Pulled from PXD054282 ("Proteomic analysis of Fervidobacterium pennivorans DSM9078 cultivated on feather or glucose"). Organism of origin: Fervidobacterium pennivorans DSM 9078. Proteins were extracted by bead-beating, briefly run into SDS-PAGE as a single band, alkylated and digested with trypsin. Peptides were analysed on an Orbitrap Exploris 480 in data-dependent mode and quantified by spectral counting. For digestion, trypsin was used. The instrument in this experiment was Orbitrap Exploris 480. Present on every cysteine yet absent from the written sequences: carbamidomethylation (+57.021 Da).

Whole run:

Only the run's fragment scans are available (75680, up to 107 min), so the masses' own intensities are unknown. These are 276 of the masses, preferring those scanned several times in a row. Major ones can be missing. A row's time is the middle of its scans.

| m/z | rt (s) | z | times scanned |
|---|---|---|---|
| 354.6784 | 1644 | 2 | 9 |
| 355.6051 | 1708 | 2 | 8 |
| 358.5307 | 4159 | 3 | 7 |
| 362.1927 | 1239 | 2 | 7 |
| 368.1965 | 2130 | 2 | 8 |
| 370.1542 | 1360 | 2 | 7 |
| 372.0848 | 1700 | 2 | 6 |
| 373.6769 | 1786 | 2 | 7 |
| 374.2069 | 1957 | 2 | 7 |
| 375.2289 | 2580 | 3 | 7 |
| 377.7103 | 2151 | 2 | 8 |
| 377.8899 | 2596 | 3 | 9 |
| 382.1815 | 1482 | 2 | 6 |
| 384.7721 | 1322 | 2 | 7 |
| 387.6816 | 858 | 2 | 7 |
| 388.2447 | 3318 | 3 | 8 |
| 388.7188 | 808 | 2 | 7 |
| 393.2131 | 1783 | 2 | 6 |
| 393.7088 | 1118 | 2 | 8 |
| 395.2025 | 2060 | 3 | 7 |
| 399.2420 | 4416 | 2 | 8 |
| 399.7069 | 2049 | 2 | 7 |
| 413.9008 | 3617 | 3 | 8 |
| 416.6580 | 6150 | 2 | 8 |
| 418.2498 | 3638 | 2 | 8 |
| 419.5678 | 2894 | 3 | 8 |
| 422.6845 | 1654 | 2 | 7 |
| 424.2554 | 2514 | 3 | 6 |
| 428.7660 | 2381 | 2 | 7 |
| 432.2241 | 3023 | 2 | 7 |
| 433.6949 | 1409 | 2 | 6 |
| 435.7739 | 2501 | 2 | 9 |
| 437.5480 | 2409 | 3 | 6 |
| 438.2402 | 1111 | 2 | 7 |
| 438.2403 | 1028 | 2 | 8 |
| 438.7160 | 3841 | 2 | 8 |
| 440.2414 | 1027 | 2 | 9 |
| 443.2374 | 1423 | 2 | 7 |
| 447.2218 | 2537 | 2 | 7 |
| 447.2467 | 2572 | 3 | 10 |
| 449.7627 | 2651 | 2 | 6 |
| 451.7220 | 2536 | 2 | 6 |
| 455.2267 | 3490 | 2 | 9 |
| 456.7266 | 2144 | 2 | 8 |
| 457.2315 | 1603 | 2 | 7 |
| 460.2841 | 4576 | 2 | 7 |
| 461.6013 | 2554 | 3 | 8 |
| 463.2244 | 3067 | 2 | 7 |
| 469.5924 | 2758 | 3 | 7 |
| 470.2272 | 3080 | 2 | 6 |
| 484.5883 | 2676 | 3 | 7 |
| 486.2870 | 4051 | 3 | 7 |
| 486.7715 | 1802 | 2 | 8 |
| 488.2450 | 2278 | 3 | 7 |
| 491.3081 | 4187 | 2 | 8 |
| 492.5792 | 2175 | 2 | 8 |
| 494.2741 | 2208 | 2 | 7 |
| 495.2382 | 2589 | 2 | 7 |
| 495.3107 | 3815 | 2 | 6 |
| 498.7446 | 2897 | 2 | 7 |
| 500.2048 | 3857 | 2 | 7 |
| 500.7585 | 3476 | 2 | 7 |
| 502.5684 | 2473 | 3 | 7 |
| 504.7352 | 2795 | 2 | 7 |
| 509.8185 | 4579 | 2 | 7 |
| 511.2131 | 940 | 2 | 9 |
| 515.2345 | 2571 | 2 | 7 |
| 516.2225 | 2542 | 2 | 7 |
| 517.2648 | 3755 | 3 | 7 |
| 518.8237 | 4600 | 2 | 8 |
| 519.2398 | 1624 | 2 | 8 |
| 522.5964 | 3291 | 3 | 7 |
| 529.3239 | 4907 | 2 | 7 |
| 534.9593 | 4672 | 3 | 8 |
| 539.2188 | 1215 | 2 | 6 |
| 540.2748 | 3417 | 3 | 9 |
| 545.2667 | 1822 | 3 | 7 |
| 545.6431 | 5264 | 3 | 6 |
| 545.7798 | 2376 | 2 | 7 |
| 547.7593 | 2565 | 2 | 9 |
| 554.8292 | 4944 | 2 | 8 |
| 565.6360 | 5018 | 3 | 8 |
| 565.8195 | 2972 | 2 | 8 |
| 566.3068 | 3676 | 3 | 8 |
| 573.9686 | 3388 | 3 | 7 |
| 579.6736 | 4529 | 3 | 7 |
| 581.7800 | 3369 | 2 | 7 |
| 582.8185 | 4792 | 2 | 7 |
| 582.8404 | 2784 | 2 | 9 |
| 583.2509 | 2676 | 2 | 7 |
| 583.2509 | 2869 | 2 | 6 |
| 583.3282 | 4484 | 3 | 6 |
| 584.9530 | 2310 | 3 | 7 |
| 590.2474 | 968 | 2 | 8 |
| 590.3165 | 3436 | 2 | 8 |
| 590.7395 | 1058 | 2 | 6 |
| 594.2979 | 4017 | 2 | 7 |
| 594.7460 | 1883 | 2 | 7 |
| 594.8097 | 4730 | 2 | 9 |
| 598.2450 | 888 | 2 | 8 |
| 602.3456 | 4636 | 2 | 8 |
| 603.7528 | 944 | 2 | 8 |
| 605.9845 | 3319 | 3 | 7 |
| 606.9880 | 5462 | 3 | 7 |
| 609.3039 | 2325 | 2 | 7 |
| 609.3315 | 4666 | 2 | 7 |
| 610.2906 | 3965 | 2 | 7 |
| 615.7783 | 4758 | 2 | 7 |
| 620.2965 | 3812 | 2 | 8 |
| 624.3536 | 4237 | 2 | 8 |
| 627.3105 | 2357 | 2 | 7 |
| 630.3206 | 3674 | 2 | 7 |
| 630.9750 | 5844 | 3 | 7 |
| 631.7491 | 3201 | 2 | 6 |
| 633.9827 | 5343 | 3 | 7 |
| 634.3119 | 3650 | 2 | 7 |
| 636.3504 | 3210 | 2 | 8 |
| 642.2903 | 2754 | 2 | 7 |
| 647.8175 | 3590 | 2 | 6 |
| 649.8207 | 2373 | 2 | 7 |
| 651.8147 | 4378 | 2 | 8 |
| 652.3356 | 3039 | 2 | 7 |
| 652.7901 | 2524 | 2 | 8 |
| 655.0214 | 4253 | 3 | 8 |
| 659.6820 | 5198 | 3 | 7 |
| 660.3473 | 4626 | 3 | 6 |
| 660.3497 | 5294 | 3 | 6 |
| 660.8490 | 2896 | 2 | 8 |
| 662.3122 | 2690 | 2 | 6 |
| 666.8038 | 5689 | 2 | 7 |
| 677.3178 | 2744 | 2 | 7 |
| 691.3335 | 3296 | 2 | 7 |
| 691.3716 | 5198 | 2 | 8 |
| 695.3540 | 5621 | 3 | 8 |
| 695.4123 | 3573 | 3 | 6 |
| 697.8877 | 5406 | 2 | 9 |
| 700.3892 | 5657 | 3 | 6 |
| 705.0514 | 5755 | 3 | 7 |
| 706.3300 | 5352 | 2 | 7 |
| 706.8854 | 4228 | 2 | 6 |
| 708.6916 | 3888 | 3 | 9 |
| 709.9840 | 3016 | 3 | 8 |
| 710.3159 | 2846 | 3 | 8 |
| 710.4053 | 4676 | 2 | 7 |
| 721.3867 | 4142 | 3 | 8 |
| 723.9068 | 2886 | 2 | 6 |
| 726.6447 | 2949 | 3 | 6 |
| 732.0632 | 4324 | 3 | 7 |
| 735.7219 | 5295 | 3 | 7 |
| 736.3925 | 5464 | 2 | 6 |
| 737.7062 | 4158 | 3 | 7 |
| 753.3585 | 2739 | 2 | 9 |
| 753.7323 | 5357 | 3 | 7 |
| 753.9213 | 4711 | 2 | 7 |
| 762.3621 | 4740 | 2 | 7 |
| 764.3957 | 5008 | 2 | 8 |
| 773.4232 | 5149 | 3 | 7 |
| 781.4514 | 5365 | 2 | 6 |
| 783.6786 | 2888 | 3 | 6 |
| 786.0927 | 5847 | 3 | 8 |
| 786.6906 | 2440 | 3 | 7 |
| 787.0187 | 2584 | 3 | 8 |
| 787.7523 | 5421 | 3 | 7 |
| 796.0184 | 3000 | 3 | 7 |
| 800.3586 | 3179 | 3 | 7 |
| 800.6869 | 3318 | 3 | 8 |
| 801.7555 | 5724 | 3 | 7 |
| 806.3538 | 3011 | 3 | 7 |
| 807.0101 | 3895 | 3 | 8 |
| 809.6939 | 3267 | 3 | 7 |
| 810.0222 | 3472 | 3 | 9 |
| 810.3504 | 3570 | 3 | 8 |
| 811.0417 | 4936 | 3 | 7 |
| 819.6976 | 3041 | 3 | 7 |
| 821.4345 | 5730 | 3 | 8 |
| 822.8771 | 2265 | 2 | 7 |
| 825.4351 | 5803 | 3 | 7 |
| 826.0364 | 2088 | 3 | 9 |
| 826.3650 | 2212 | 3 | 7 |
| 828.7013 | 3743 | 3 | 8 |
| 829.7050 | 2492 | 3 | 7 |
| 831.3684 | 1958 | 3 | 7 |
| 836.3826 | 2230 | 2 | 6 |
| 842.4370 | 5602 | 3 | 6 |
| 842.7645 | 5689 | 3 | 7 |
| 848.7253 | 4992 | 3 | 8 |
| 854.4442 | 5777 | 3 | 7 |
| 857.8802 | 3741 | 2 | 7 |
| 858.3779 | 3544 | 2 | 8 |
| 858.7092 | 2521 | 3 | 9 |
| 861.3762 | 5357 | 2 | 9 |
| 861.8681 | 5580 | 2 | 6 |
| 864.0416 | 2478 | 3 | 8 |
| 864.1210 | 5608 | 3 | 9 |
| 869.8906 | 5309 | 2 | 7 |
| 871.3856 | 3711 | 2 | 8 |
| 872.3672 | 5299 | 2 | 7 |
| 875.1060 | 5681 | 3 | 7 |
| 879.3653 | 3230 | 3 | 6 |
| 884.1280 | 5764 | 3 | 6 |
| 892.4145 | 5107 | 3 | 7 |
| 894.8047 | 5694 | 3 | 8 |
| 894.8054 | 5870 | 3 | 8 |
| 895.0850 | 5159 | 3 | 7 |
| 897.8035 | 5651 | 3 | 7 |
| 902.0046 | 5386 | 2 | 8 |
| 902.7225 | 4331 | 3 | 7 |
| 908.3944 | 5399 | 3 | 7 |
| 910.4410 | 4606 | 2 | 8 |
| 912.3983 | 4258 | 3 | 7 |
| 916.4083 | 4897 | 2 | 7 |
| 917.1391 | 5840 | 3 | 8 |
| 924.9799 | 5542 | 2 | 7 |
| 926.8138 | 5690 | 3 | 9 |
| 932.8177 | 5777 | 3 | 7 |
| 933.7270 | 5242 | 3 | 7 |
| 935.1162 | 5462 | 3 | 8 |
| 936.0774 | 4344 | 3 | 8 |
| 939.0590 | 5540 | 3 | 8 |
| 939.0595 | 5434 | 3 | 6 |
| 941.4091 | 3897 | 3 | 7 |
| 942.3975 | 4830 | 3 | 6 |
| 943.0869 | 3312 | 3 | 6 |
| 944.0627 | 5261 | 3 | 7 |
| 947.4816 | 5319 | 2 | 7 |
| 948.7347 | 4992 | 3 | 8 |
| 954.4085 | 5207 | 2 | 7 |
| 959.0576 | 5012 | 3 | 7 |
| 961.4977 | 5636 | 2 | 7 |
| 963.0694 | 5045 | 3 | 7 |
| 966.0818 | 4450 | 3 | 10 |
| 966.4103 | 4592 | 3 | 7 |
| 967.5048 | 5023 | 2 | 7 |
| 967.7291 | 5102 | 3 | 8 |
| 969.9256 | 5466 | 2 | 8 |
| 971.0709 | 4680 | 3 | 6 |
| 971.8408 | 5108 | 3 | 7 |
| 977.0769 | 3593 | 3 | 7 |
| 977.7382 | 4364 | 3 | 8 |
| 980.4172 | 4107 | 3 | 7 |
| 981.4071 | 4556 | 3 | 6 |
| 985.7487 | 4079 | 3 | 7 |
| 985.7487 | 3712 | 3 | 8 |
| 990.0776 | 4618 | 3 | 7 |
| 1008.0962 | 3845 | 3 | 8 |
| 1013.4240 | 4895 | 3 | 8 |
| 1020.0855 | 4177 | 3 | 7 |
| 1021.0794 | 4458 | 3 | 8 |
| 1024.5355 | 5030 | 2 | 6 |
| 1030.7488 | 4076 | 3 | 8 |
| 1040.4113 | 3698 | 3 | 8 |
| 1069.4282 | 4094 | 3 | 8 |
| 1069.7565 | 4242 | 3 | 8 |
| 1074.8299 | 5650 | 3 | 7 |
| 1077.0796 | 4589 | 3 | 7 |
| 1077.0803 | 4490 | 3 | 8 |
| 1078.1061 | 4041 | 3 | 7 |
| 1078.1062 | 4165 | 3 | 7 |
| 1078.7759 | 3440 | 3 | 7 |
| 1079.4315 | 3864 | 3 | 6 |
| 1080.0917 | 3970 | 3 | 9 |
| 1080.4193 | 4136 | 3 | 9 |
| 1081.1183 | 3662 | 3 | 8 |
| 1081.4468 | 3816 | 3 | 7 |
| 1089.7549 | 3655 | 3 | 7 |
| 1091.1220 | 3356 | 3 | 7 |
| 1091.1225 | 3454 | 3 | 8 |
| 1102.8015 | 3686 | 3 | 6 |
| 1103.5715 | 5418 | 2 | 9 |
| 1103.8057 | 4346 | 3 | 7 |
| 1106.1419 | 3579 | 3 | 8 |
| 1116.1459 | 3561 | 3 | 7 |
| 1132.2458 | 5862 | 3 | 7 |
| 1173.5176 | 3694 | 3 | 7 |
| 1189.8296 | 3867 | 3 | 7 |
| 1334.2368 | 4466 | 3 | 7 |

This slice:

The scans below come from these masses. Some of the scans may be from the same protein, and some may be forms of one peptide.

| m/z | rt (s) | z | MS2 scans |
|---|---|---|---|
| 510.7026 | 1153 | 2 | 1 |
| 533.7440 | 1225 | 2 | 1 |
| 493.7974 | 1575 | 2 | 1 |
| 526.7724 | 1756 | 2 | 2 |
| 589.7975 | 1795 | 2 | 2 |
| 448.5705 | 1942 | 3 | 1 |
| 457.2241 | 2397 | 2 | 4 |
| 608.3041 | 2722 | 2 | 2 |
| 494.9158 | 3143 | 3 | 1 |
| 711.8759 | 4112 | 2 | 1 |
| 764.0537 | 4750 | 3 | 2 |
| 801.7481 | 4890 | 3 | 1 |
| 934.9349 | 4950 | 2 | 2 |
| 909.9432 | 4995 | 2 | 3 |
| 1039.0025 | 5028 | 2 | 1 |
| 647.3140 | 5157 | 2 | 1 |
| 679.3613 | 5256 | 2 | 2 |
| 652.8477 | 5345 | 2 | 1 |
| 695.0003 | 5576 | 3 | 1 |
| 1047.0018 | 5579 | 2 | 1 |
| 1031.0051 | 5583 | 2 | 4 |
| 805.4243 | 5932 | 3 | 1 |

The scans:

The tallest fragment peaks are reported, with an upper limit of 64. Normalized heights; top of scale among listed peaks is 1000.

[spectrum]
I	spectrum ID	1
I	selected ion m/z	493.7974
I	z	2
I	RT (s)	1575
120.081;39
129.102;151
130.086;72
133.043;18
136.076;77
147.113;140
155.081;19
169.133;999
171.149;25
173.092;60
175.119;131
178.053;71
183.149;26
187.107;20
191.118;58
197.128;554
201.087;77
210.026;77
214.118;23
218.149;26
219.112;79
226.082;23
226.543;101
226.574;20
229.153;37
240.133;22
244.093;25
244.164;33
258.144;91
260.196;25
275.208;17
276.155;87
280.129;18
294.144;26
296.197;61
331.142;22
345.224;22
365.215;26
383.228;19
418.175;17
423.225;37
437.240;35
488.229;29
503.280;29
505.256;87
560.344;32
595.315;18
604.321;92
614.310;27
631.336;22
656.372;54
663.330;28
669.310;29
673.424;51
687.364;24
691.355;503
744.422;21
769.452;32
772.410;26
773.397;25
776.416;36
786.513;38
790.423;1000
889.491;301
Peptide: AEIIDAVKK - 90%
Source protein: Isoprenyl transferase (Ferpe_0069, H9U9N8)
Assigned peaks: y(1) 147.113 | y(2) 275.208 | y(5) 560.344 | y(6) 673.424 | y(7) 786.513 | b(2) 201.087 | y(1)-18 129.102 | y(1)-17 130.086 | a(2) 173.092

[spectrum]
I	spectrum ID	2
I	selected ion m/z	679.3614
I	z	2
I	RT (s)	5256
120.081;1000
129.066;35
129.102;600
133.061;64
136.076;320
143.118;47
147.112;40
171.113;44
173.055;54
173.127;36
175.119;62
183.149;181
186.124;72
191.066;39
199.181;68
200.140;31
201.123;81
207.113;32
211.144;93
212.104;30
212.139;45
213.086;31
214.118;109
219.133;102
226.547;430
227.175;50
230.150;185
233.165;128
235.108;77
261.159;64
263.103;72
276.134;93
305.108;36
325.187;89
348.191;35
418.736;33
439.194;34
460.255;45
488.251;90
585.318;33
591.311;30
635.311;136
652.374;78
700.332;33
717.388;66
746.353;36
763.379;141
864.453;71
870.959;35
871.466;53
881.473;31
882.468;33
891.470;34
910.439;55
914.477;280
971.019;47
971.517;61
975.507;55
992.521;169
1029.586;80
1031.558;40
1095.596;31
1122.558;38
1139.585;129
Peptide: TKPLNYFQFLS - 99%
Source protein: ABC-type dipeptide transport system, periplasmic component (Ferpe_0409, H9UAK6)
Assigned peaks: y(2) 219.133 | b(2) 230.150 | b(6) 717.388 | b(7) 864.453 | b(8) 992.521 | b(9) 1139.585 | y(2)-18 201.123 | y(3)-18 348.191 | b(2)-18 212.139 | b(8)-17 975.507 | b(8)-17(2+) 488.251 | b(9)-17 1122.558 | int(PLN) 325.187 | int(YFQ) 439.194 | int(PLNYFQ) 763.379 | immonium F 120.081 | immonium Y 136.076

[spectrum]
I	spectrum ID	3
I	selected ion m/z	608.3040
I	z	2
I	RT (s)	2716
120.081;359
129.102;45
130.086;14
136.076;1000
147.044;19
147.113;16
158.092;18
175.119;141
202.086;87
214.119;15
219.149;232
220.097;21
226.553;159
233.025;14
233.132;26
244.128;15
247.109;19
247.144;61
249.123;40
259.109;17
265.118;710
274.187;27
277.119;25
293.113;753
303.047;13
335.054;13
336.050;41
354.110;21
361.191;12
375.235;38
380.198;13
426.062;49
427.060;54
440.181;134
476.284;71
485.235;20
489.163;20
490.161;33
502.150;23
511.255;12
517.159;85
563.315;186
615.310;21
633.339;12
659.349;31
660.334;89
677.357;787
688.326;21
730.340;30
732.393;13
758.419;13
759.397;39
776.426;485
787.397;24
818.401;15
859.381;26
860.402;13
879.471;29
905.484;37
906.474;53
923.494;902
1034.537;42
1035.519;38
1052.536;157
Peptide: YEFVNSTTVR - 99%
Source protein: ABC-type dipeptide transport system, periplasmic component (Ferpe_0409, H9UAK6)
Assigned peaks: y(1) 175.119 | y(2) 274.187 | y(3) 375.235 | y(4) 476.284 | y(5) 563.315 | y(6) 677.357 | y(7) 776.426 | y(8) 923.494 | y(9) 1052.536 | b(2) 293.113 | b(3) 440.181 | y(1)-17 158.092 | y(6)-18 659.349 | y(6)-17 660.334 | y(7)-18 758.419 | y(7)-17 759.397 | y(8)-18 905.484 | y(8)-17 906.474 | y(9)-17 1035.519 | a(2) 265.118 | int(VN) 214.119 | int(FV-28) 219.149 | int(FV) 247.144 | int(EF-28) 249.123 | int(EF-18) 259.109 | int(EF) 277.119 | immonium F 120.081 | immonium Y 136.076

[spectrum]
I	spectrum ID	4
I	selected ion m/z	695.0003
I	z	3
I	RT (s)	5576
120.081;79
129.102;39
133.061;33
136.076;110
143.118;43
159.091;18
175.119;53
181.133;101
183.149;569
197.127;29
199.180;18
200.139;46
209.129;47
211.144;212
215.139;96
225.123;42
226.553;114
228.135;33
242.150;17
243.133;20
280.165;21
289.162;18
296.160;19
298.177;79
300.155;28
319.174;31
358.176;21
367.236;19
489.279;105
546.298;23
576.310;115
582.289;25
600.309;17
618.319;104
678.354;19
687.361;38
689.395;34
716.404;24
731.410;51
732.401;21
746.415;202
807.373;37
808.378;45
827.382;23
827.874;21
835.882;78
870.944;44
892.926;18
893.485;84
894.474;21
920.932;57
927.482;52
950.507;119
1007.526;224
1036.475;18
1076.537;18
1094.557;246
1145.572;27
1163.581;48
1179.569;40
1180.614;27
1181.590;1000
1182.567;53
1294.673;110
Peptide: ELGIGPGAGWDNYIESINR + a sodium ion in place of a proton (+21.982 Da) (site open) - 90%
Source protein: ABC-type dipeptide transport system, periplasmic component (Ferpe_0409, H9UAK6)
Assigned peaks: y(1) 175.119 | y(2) 289.162 | y(4) 489.279 | y(5) 618.319 | y(6) 731.410 | y(7) 894.474 | y(14)(2+) 807.373 | y(15)(2+) 835.882 | y(17)(2+) 920.932 | b(2) 243.133 | b(3) 300.155 | y(5)-18 600.309 | b(2)-18 225.123 | a(2) 215.139 | immonium Y 136.076 | immonium W 159.091

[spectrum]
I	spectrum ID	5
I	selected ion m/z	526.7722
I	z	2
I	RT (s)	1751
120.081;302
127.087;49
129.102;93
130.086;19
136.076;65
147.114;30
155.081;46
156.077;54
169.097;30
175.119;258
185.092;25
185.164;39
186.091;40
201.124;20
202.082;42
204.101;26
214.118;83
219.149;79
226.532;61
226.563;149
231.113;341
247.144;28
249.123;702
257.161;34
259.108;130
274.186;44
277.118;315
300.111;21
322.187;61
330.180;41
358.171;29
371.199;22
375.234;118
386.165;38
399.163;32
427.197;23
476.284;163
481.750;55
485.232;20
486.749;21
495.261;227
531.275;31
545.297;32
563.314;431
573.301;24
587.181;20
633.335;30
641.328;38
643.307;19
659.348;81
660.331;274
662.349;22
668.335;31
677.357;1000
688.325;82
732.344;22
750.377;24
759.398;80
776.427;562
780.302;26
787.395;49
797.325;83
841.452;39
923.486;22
Against scan 3, this peptide measures about 163.06 Da lighter. Shared peaks include scan 3's y(1), y(2), y(3), y(4), y(5), y(6), y(7) and y(8). Shifted by that mass: that scan's b(3) to 277.118 (b(2) here).
Peptide: EFVNSTTVR - 99%
Source protein: ABC-type dipeptide transport system, periplasmic component (Ferpe_0409, H9UAK6)
Assigned peaks: y(1) 175.119 | y(2) 274.186 | y(3) 375.234 | y(4) 476.284 | y(5) 563.314 | y(6) 677.357 | y(7) 776.427 | y(8) 923.486 | b(2) 277.118 | y(2)-17 257.161 | y(6)-18 659.348 | y(6)-17 660.331 | y(6)-18(2+) 330.180 | y(7)-17 759.398 | b(2)-18 259.108 | a(2) 249.123 | int(TV) 201.124 | int(NS) 202.082 | int(VN) 214.118 | int(FV-28) 219.149 | int(FV) 247.144 | immonium F 120.081

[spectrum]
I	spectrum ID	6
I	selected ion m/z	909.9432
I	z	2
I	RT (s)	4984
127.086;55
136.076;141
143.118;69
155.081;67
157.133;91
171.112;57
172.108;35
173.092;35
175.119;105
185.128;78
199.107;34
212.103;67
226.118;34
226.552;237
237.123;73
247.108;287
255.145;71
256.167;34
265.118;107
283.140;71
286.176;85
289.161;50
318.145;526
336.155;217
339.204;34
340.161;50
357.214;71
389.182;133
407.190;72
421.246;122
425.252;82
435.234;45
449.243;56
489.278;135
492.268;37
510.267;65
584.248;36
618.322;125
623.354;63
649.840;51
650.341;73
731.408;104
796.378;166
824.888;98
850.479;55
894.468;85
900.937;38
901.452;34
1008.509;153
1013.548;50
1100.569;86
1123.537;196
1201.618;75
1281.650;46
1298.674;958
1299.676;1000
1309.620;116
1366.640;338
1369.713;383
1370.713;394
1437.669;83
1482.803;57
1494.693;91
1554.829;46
Against scan 4, this peptide measures about 264.11 Da lighter. Shared peaks include scan 4's y(1), y(2), y(4), y(5), y(6) and y(7).
Peptide: GIGPGAGWDNYIESINR - 99%
Source protein: ABC-type dipeptide transport system, periplasmic component (Ferpe_0409, H9UAK6)
Assigned peaks: y(1) 175.119 | y(2) 289.161 | y(4) 489.278 | y(5) 618.322 | y(6) 731.408 | y(7) 894.468 | y(8) 1008.509 | y(9) 1123.537 | y(10) 1309.620 | y(11) 1366.640 | y(12) 1437.669 | y(13) 1494.693 | y(14)(2+) 796.378 | y(15)(2+) 824.888 | b(2) 171.112 | b(7) 510.267 | b(6)-18 435.234 | a(2) 143.118 | precursor-18(2+) 900.937 | int(GPG) 212.103 | int(PGA) 226.118 | int(GPGA) 283.140 | int(PGAGWD) 584.248 | immonium Y 136.076

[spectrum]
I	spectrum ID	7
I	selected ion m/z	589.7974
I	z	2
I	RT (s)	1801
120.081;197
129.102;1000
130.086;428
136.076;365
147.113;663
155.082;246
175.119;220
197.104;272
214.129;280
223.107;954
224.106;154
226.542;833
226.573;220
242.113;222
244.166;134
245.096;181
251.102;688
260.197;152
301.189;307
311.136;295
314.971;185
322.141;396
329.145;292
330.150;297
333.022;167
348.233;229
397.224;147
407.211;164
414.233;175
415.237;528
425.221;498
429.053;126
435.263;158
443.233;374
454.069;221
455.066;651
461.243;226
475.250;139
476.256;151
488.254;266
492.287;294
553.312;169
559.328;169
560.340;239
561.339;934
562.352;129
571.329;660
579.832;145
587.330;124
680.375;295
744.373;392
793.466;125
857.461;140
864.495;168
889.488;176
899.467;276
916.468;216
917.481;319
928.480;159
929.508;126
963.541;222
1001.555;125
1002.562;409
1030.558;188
Peptide: SYALGAQPM(+15.99)PK - 95%
Source protein: ABC-type dipeptide transport system, periplasmic component (Ferpe_0409, H9UAK6)
Assigned peaks: y(1) 147.113 | y(2) 244.166 | y(4) 488.254 | y(7) 744.373 | y(8) 857.461 | y(9) 928.480 | b(2) 251.102 | b(3) 322.141 | y(1)-18 129.102 | y(1)-17 130.086 | y(7)-64 680.375 | y(9)-64 864.495 | a(2) 223.107 | immonium Y 136.076

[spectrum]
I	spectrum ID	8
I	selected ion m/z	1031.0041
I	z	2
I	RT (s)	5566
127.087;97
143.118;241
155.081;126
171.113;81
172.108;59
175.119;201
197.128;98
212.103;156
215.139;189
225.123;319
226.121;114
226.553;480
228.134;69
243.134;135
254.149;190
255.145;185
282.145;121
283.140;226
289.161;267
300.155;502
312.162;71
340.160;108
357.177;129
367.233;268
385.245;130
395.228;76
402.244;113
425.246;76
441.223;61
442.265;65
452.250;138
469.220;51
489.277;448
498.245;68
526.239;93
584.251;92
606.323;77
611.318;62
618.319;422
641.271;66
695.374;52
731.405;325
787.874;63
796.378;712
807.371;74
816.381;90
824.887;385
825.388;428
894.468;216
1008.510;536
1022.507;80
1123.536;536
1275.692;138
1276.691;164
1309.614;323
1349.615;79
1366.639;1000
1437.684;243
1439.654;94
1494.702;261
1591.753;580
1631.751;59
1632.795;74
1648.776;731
Compared with scan 4, the neutral mass is about 21.99 Da lighter. The peaks in common include that scan's b(2), b(3), y(1), y(2), y(4), y(5), y(6) and y(7). Moved by the same mass, divided by the ion's charge: scan 4's y(14)(2+) to 796.378, y(15)(2+) to 824.887.
Peptide: ELGIGPGAGWDNYIESINR - 99%
Source protein: ABC-type dipeptide transport system, periplasmic component (Ferpe_0409, H9UAK6)
Assigned peaks: y(1) 175.119 | y(2) 289.161 | y(3) 402.244 | y(4) 489.277 | y(5) 618.319 | y(6) 731.405 | y(7) 894.468 | y(8) 1008.510 | y(9) 1123.536 | y(10) 1309.614 | y(11) 1366.639 | y(12) 1437.684 | y(13) 1494.702 | y(14) 1591.753 | y(14)(2+) 796.378 | y(15) 1648.776 | y(15)(2+) 824.887 | b(2) 243.134 | b(3) 300.155 | b(8) 695.374 | y(11)-17 1349.615 | y(15)-17 1631.751 | y(15)-17(2+) 816.381 | b(2)-18 225.123 | b(3)-18 282.145 | b(4)-18 395.228 | b(5)-18 452.250 | b(7)-18 606.323 | a(2) 215.139 | int(GP-28) 127.087 | int(LG-28) 143.118 | int(GP) 155.081 | int(LG) 171.113 | int(GPG) 212.103 | int(IN) 228.134 | int(GPGA) 283.140 | int(PGAGW) 469.220 | y(15)(2+) iso1 825.388

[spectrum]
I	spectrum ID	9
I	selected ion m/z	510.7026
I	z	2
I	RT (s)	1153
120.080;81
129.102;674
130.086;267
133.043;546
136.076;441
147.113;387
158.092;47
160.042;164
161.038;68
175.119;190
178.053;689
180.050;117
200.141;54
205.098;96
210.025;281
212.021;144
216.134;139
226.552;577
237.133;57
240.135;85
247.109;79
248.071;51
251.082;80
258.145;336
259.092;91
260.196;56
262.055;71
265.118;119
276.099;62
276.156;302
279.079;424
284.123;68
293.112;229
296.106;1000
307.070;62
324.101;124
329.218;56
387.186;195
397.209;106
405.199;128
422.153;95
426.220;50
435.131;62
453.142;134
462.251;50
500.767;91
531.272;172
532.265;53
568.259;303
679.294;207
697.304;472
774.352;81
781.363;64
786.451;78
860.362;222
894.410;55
Peptide: CYEYEEK - 99%
Source protein: Isoprenyl transferase (Ferpe_0069, H9U9N8)
Assigned peaks: y(1) 147.113 | y(2) 276.156 | y(3) 405.199 | y(4) 568.259 | y(5) 697.304 | y(6) 860.362 | b(2) 324.101 | b(3) 453.142 | y(1)-18 129.102 | y(1)-17 130.086 | y(2)-18 258.145 | y(3)-18 387.186 | y(5)-18 679.294 | b(3)-18 435.131 | a(1) 133.043 | a(2) 296.106 | int(EE) 259.092 | int(YE-28) 265.118 | int(YE) 293.112 | int(EYE) 422.153 | immonium Y 136.076

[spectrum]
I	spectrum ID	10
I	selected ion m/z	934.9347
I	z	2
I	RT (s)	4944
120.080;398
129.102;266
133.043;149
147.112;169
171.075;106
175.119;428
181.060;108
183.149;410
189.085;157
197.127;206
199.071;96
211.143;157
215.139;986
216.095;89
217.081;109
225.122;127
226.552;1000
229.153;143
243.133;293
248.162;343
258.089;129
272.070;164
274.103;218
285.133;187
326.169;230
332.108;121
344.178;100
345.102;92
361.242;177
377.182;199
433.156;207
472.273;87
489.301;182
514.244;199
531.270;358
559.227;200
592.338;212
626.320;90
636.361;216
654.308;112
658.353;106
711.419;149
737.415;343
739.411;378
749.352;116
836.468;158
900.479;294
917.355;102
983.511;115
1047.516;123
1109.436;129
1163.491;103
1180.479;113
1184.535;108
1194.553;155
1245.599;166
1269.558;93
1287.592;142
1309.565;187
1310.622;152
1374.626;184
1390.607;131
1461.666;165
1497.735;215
Peptide: EITSEDFM(+15.99)YTFQLTK - 99%
Source protein: ABC-type dipeptide transport system, periplasmic component (Ferpe_0409, H9UAK6)
Assigned peaks: y(1) 147.112 | y(2) 248.162 | y(3) 361.242 | y(4) 489.301 | y(5) 636.361 | y(6) 737.415 | y(7) 900.479 | y(8) 1047.516 | b(2) 243.133 | b(3) 344.178 | y(1)-18 129.102 | y(4)-17 472.273 | y(8)-64 983.511 | b(2)-18 225.122 | b(3)-18 326.169 | a(2) 215.139 | int(SED) 332.108 | int(TFQ) 377.182 | int(TSED) 433.156 | immonium F 120.080

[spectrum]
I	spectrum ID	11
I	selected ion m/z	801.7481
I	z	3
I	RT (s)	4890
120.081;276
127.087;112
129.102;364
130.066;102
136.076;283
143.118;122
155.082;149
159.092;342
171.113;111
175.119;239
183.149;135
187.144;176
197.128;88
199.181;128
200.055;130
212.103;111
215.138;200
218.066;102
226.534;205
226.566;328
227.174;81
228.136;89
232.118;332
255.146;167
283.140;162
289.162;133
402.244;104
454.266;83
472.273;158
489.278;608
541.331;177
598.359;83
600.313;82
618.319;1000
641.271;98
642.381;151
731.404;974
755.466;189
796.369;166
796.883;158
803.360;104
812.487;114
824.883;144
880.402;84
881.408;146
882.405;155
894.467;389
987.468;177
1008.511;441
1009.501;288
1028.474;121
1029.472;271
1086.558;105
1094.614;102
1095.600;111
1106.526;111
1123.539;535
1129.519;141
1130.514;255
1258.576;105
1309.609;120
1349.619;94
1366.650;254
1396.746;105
Relative to scan 8, this peptide measures about 342.23 Da heavier. The peaks in common include scan 8's y(5), y(6), y(7), y(8), y(9), y(10), y(11) and y(15)(2+). Shifted by that mass: scan 8's b(3) to 642.381 (b(6) here).
Peptide: LTKELGIGPGAGWDNYIESINR - 99%
Source protein: ABC-type dipeptide transport system, periplasmic component (Ferpe_0409, H9UAK6)
Assigned peaks: y(1) 175.119 | y(2) 289.162 | y(3) 402.244 | y(4) 489.278 | y(5) 618.319 | y(6) 731.404 | y(7) 894.467 | y(8) 1008.511 | y(9) 1123.539 | y(10) 1309.609 | y(11) 1366.650 | y(15)(2+) 824.883 | b(2) 215.138 | b(4) 472.273 | b(6) 642.381 | b(7) 755.466 | b(8) 812.487 | b(12) 1094.614 | y(5)-18 600.313 | y(11)-17 1349.619 | b(2)-18 197.128 | b(4)-18 454.266 | a(2) 187.144 | int(GP-28) 127.087 | int(LG-28) 143.118 | int(GP) 155.082 | int(LG) 171.113 | int(GPG) 212.103 | int(IN) 228.136 | int(GPGA) 283.140 | immonium Y 136.076 | immonium W 159.092

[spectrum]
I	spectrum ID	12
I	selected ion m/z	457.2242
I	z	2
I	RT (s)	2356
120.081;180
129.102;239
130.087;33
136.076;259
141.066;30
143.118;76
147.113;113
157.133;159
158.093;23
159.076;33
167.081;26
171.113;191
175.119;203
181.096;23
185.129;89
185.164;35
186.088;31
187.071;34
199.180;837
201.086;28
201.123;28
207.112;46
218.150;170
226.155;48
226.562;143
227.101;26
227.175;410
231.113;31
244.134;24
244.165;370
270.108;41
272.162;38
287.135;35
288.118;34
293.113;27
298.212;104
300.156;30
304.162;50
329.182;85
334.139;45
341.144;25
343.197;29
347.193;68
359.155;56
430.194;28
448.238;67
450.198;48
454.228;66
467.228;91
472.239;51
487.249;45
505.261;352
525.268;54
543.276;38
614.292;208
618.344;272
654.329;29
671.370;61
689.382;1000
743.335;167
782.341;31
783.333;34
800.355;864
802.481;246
Peptide: IGEFYER - 99%
Source protein: Isoprenyl transferase (Ferpe_0069, H9U9N8)
Assigned peaks: y(1) 175.119 | y(2) 304.162 | y(3) 467.228 | y(4) 614.292 | y(5) 743.335 | y(6) 800.355 | b(2) 171.113 | b(3) 300.156 | y(1)-17 158.093 | y(2)-17 287.135 | y(3)-17 450.198 | y(6)-18 782.341 | y(6)-17 783.333 | a(2) 143.118 | a(3) 272.162 | int(GEF) 334.139 | immonium F 120.081 | immonium Y 136.076

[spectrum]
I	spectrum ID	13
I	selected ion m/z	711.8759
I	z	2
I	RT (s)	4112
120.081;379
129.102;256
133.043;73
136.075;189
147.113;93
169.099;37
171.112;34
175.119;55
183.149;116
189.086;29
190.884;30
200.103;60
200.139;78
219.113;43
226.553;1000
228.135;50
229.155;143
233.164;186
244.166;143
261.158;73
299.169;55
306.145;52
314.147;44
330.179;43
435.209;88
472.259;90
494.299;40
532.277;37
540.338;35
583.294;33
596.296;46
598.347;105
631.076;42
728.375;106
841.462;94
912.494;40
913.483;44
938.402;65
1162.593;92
Peptide: FLSYALGAQPMPK - 99%
Source protein: ABC-type dipeptide transport system, periplasmic component (Ferpe_0409, H9UAK6)
Assigned peaks: y(1) 147.113 | y(2) 244.166 | y(4) 472.259 | y(7) 728.375 | y(8) 841.462 | y(9) 912.494 | y(11) 1162.593 | b(2) 261.158 | y(1)-18 129.102 | y(5)-17 583.294 | b(3)-18 330.179 | a(2) 233.164 | immonium F 120.081 | immonium Y 136.075

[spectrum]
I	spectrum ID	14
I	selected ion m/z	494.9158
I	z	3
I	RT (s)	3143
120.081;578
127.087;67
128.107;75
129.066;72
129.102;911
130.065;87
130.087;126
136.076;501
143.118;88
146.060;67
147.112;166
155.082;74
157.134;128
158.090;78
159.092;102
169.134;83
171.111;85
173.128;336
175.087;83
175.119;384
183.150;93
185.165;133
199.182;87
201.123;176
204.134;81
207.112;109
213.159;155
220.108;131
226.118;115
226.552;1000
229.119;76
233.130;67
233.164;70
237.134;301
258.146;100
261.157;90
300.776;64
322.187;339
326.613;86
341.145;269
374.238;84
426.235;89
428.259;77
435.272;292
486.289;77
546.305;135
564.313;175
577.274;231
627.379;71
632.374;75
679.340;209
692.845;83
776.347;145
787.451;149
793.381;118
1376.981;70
Peptide: VHPQDLNDEIFR - 99%
Source protein: Isoprenyl transferase (Ferpe_0069, H9U9N8)
Assigned peaks: y(1) 175.119 | y(2) 322.187 | y(3) 435.272 | y(4) 564.313 | y(5) 679.340 | y(6) 793.381 | b(2) 237.134 | b(5) 577.274 | y(1)-17 158.090 | y(4)-18 546.305 | int(PQD) 341.145 | immonium F 120.081

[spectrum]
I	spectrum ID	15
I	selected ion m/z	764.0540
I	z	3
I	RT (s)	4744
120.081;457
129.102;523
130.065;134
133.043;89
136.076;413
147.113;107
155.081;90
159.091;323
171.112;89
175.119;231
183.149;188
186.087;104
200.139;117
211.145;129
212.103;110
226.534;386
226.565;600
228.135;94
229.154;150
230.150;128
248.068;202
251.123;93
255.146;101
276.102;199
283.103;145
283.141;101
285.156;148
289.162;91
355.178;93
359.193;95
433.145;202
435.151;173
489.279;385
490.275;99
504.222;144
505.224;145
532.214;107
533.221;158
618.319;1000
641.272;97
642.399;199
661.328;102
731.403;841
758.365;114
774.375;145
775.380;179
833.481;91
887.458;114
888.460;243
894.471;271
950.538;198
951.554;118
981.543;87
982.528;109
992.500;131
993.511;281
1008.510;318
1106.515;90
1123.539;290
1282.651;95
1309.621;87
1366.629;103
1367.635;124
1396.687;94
Compared with scan 11, the neutral mass is about 113.08 Da lighter. Shared peaks include scan 11's y(4), y(5), y(6), y(7), y(8), y(9), y(10) and y(11). Moved by the same mass: scan 11's b(4) to 359.193 (b(3) here), b(12) to 981.543 (b(11) here).
Peptide: TKELGIGPGAGWDNYIESINR - 99%
Source protein: ABC-type dipeptide transport system, periplasmic component (Ferpe_0409, H9UAK6)
Assigned peaks: y(1) 175.119 | y(2) 289.162 | y(4) 489.279 | y(5) 618.319 | y(6) 731.403 | y(7) 894.471 | y(8) 1008.510 | y(9) 1123.539 | y(10) 1309.621 | y(11) 1366.629 | b(2) 230.150 | b(3) 359.193 | b(11) 981.543 | b(13) 1282.651 | b(14) 1396.687 | y(9)-17 1106.515 | b(19)-18(2+) 992.500 | int(GP) 155.081 | int(LG) 171.112 | int(GAG) 186.087 | int(IN-28) 200.139 | int(GPG) 212.103 | int(IN) 228.135 | int(GPGA) 283.141 | immonium Y 136.076 | immonium W 159.091 | y(11) iso1 1367.635

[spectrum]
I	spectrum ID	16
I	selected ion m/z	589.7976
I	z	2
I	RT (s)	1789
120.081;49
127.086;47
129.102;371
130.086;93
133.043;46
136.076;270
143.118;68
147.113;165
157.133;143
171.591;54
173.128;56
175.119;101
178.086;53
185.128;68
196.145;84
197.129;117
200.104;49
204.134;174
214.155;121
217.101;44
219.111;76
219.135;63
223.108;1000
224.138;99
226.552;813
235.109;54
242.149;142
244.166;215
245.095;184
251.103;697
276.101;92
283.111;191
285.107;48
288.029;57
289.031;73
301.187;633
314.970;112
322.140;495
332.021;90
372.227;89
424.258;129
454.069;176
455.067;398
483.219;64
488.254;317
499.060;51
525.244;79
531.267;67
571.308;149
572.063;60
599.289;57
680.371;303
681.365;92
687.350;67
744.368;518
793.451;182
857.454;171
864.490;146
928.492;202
Same precursor as scan 7 and at about the same time. Shared peaks include that scan's b(2), b(3), y(1), y(2), y(4), y(7), y(8) and y(9).
Peptide: SYALGAQPM(+15.99)PK - 95%
Source protein: ABC-type dipeptide transport system, periplasmic component (Ferpe_0409, H9UAK6)
Assigned peaks: y(1) 147.113 | y(2) 244.166 | y(4) 488.254 | y(6) 687.350 | y(7) 744.368 | y(8) 857.454 | y(9) 928.492 | b(2) 251.103 | b(3) 322.140 | y(1)-18 129.102 | y(1)-17 130.086 | y(4)-64 424.258 | y(5)-17 599.289 | y(7)-64 680.371 | y(9)-64 864.490 | a(2) 223.108 | int(AL-28) 157.133 | int(AL) 185.128 | int(AQ) 200.104 | int(PM(+15.99)-28) 217.101 | int(YA) 235.109 | int(ALG) 242.149 | int(PM(+15.99)) 245.095 | immonium Y 136.076

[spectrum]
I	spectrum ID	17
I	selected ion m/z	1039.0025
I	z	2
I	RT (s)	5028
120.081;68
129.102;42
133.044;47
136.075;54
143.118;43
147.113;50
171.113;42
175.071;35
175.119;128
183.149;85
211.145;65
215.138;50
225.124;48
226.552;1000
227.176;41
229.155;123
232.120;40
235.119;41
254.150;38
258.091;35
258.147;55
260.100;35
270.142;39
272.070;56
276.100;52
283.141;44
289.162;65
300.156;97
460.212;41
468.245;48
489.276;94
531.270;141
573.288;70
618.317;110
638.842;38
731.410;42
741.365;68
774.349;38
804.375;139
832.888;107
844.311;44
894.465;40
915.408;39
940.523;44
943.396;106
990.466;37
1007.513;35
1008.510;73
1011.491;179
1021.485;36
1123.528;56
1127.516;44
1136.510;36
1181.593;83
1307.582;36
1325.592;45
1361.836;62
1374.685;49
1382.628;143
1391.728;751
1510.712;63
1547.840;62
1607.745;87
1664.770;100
Compared with scan 8, this peptide measures about 16.00 Da heavier. Shared peaks include that scan's y(1), y(2), y(4), y(5), y(6), y(7), y(8) and y(9). Shifted by that mass, divided by the ion's charge: that scan's y(10) to 1325.592, y(11) to 1382.628, y(13) to 1510.712, y(14) to 1607.745, y(14)(2+) to 804.375.
Peptide: ELGIGPGAGW(+15.99)DNYIESINR - 90%
Source protein: ABC-type dipeptide transport system, periplasmic component (Ferpe_0409, H9UAK6)
Assigned peaks: y(1) 175.119 | y(2) 289.162 | y(4) 489.276 | y(5) 618.317 | y(6) 731.410 | y(7) 894.465 | y(8) 1008.510 | y(9) 1123.528 | y(10) 1325.592 | y(11) 1382.628 | y(13) 1510.712 | y(14) 1607.745 | y(14)(2+) 804.375 | y(15) 1664.770 | y(15)(2+) 832.888 | b(3) 300.156 | y(10)-18 1307.582 | b(2)-18 225.124 | a(2) 215.138 | int(GPGA) 283.141 | immonium Y 136.075

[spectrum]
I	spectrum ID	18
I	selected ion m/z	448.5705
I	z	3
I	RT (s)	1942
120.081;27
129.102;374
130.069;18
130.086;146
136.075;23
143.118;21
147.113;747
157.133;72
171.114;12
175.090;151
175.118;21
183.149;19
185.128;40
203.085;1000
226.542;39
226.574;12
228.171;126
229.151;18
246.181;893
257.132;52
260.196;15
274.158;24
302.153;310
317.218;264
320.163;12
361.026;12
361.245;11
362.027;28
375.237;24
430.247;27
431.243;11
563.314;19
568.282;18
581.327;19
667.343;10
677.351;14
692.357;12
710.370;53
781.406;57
Peptide: no confident match

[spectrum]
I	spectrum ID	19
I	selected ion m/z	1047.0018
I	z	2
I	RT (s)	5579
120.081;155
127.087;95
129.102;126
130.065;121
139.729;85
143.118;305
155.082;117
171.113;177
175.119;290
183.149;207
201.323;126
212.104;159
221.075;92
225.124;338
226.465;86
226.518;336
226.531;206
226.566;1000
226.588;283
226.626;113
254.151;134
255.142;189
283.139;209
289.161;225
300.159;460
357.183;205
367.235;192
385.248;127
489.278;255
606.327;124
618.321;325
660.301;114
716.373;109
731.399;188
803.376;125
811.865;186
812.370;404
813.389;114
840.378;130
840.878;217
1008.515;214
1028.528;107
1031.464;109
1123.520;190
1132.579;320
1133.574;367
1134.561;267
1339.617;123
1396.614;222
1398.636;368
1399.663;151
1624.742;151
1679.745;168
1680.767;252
Compared with scan 8, this peptide measures about 32.00 Da heavier. Shared peaks include scan 8's b(3), y(1), y(2), y(4), y(5), y(6), y(8) and y(9). Shifted by that mass, divided by the ion's charge: scan 8's y(11) to 1398.636, y(14)(2+) to 812.370, y(15) to 1680.767, y(15)(2+) to 840.878.
Peptide: ELGIGPGAGW(+31.99)DNYIESINR - 90%
Source protein: ABC-type dipeptide transport system, periplasmic component (Ferpe_0409, H9UAK6)
Assigned peaks: y(1) 175.119 | y(2) 289.161 | y(4) 489.278 | y(5) 618.321 | y(6) 731.399 | y(8) 1008.515 | y(9) 1123.520 | y(11) 1398.636 | y(14)(2+) 812.370 | y(15) 1680.767 | y(15)(2+) 840.878 | b(3) 300.159 | y(14)-18(2+) 803.376 | b(2)-18 225.124 | b(7)-18 606.327 | int(GPG) 212.104 | int(GPGA) 283.139

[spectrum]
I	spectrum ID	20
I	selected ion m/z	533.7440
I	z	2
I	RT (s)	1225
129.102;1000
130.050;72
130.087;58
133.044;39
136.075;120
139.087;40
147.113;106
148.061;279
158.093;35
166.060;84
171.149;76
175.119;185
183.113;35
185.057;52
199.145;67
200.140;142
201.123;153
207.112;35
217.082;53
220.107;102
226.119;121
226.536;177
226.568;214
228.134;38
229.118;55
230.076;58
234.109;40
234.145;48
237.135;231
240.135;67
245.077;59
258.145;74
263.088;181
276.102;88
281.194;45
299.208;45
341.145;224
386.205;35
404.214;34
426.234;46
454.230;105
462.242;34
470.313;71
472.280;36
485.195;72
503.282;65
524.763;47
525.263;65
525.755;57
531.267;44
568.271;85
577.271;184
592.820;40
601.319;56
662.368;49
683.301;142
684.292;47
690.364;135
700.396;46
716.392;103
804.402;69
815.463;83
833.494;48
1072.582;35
Against scan 14, this peptide measures about 416.25 Da lighter. Recurring here: scan 14's b(2) and b(5). Shifted by that mass: that scan's y(4) to 148.061 (y(1) here), y(5) to 263.088 (y(2) here).
Peptide: VHPQDLNDE - 99%
Source protein: Isoprenyl transferase (Ferpe_0069, H9U9N8)
Assigned peaks: y(1) 148.061 | y(2) 263.088 | b(2) 237.135 | b(4) 462.242 | b(5) 577.271 | b(6) 690.364 | b(7) 804.402 | y(1)-18 130.050 | y(2)-18 245.077

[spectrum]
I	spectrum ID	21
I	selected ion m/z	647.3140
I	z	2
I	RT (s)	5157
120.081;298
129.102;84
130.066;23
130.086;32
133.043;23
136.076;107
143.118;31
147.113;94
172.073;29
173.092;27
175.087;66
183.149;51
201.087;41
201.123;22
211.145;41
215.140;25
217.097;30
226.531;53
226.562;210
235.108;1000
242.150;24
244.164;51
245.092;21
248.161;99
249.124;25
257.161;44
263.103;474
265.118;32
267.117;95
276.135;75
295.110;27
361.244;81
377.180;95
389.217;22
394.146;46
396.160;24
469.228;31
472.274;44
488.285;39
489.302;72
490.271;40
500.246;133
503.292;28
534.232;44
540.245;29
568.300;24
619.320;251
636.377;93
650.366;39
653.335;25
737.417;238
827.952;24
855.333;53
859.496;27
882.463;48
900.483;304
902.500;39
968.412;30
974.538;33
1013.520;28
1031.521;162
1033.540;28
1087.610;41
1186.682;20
Against scan 10, the neutral mass is about 575.24 Da lighter. Shared peaks include scan 10's y(1), y(2), y(3), y(4), y(6) and y(7).
Peptide: DFMYTFQLTK - 99%
Source protein: ABC-type dipeptide transport system, periplasmic component (Ferpe_0409, H9UAK6)
Assigned peaks: y(1) 147.113 | y(2) 248.161 | y(3) 361.244 | y(4) 489.302 | y(5) 636.377 | y(6) 737.417 | y(7) 900.483 | y(8) 1031.521 | b(2) 263.103 | b(3) 394.146 | y(1)-18 129.102 | y(1)-17 130.086 | y(4)-17 472.274 | y(7)-18 882.463 | y(8)-18 1013.520 | b(2)-18 245.092 | a(2) 235.108 | int(LT) 215.140 | int(QL) 242.150 | int(TF) 249.124 | int(YT) 265.118 | int(MY-28) 267.117 | int(FQ) 276.135 | int(MY) 295.110 | int(TFQ) 377.180 | int(FQL) 389.217 | int(MYT) 396.160 | int(YTFQ) 540.245 | immonium F 120.081 | immonium Y 136.076

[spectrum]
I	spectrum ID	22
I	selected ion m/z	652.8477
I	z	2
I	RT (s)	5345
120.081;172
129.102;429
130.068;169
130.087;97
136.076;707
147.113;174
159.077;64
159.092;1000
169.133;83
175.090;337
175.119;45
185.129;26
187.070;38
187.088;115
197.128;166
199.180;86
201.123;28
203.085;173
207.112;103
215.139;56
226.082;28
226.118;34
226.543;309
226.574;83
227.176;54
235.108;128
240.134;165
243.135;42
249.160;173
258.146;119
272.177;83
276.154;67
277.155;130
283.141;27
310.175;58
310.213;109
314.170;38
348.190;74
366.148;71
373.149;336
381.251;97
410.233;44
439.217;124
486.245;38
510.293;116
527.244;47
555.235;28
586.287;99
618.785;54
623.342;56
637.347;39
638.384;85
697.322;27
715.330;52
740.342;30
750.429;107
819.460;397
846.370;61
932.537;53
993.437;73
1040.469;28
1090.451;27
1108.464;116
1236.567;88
Peptide: DAWIPVIAEKY - 99%
Source protein: ABC-type dipeptide transport system, periplasmic component (Ferpe_0409, H9UAK6)
Assigned peaks: y(2) 310.175 | y(3) 439.217 | y(5) 623.342 | y(7) 819.460 | y(7)(2+) 410.233 | y(8) 932.537 | b(2) 187.070 | b(3) 373.149 | a(2) 159.077 | int(IPV) 310.213 | int(IAE) 314.170 | int(PVIA) 381.251 | int(PVIAE) 510.293 | int(PVIAEK) 638.384 | immonium Y 136.076 | immonium W 159.092

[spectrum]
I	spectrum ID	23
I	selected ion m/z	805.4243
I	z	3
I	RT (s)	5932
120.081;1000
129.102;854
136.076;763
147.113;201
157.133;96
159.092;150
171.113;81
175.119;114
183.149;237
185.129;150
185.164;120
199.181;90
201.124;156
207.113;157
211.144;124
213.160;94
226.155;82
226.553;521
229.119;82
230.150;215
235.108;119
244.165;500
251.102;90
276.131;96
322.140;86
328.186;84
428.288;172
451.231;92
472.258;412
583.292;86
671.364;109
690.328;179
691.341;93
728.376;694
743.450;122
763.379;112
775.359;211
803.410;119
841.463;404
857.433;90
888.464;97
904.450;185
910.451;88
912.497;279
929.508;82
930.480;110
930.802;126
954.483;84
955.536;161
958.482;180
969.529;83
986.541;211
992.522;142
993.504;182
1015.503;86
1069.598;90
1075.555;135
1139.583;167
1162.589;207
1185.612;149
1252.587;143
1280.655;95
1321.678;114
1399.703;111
Relative to scan 13, this peptide measures about 991.51 Da heavier. The peaks in common include scan 13's y(1), y(2), y(4), y(7), y(8), y(9) and y(11).
Peptide: TKPLNYFQFLSYALGAQPMPK - 99%
Source protein: ABC-type dipeptide transport system, periplasmic component (Ferpe_0409, H9UAK6)
Assigned peaks: y(1) 147.113 | y(2) 244.165 | y(4) 472.258 | y(7) 728.376 | y(8) 841.463 | y(9) 912.497 | y(10) 1075.555 | y(11) 1162.589 | b(2) 230.150 | b(8) 992.522 | b(9) 1139.583 | y(1)-18 129.102 | y(2)-18 226.155 | y(5)-17 583.292 | int(AL-28) 157.133 | int(LG) 171.113 | int(PL-28) 183.149 | int(AL) 185.129 | int(LS) 201.124 | int(YA-28) 207.113 | int(PL) 211.144 | int(YA) 235.108 | int(SY) 251.102 | int(SYA) 322.140 | int(PLNYFQ) 763.379 | immonium F 120.081 | immonium Y 136.076

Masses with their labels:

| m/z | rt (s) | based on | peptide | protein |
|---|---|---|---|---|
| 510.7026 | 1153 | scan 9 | CYEYEEK | Isoprenyl transferase (H9U9N8) |
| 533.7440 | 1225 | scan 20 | VHPQDLNDE | Isoprenyl transferase (H9U9N8) |
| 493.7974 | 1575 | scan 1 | AEIIDAVKK | Isoprenyl transferase (H9U9N8) |
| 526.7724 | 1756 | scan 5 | EFVNSTTVR | ABC-type dipeptide transport system, periplasmic component (H9UAK6) |
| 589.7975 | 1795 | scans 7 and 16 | SYALGAQPM(+15.99)PK | ABC-type dipeptide transport system, periplasmic component (H9UAK6) |
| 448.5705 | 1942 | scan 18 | unknown | - |
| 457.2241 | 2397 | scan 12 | IGEFYER | Isoprenyl transferase (H9U9N8) |
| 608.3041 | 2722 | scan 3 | YEFVNSTTVR | ABC-type dipeptide transport system, periplasmic component (H9UAK6) |
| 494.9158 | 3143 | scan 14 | VHPQDLNDEIFR | Isoprenyl transferase (H9U9N8) |
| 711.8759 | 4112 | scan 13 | FLSYALGAQPMPK | ABC-type dipeptide transport system, periplasmic component (H9UAK6) |
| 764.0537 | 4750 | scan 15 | TKELGIGPGAGWDNYIESINR | ABC-type dipeptide transport system, periplasmic component (H9UAK6) |
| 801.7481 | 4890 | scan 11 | LTKELGIGPGAGWDNYIESINR | ABC-type dipeptide transport system, periplasmic component (H9UAK6) |
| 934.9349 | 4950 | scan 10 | EITSEDFM(+15.99)YTFQLTK | ABC-type dipeptide transport system, periplasmic component (H9UAK6) |
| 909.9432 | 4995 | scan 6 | GIGPGAGWDNYIESINR | ABC-type dipeptide transport system, periplasmic component (H9UAK6) |
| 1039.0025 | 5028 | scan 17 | ELGIGPGAGW(+15.99)DNYIESINR | ABC-type dipeptide transport system, periplasmic component (H9UAK6) |
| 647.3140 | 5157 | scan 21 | DFMYTFQLTK | ABC-type dipeptide transport system, periplasmic component (H9UAK6) |
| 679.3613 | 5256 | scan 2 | TKPLNYFQFLS | ABC-type dipeptide transport system, periplasmic component (H9UAK6) |
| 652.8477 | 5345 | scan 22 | DAWIPVIAEKY | ABC-type dipeptide transport system, periplasmic component (H9UAK6) |
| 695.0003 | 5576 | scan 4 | ELGIGPGAGWDNYIESINR and a sodium ion in place of a proton (+21.982 Da), position not fixed by the fragments | ABC-type dipeptide transport system, periplasmic component (H9UAK6) |
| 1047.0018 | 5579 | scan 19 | ELGIGPGAGW(+31.99)DNYIESINR | ABC-type dipeptide transport system, periplasmic component (H9UAK6) |
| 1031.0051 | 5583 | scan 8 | ELGIGPGAGWDNYIESINR | ABC-type dipeptide transport system, periplasmic component (H9UAK6) |
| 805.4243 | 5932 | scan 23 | TKPLNYFQFLSYALGAQPMPK | ABC-type dipeptide transport system, periplasmic component (H9UAK6) |

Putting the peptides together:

- Scans 1, 9, 12, 14 and 20: 5 peptides of Isoprenyl transferase (Ferpe_0069, H9U9N8). These scans cover residues 83-89, 114-120, 139-147 and 153-164 of its 234 residues.
- Scans 2, 3, 4, 5, 6, 7, 8, 10, 11, 13, 15, 16, 17, 19, 21, 22 and 23: 13 peptides of ABC-type dipeptide transport system, periplasmic component (Ferpe_0409, H9UAK6). These scans cover residues 69-88, 102-135 and 147-167 of its 604 residues.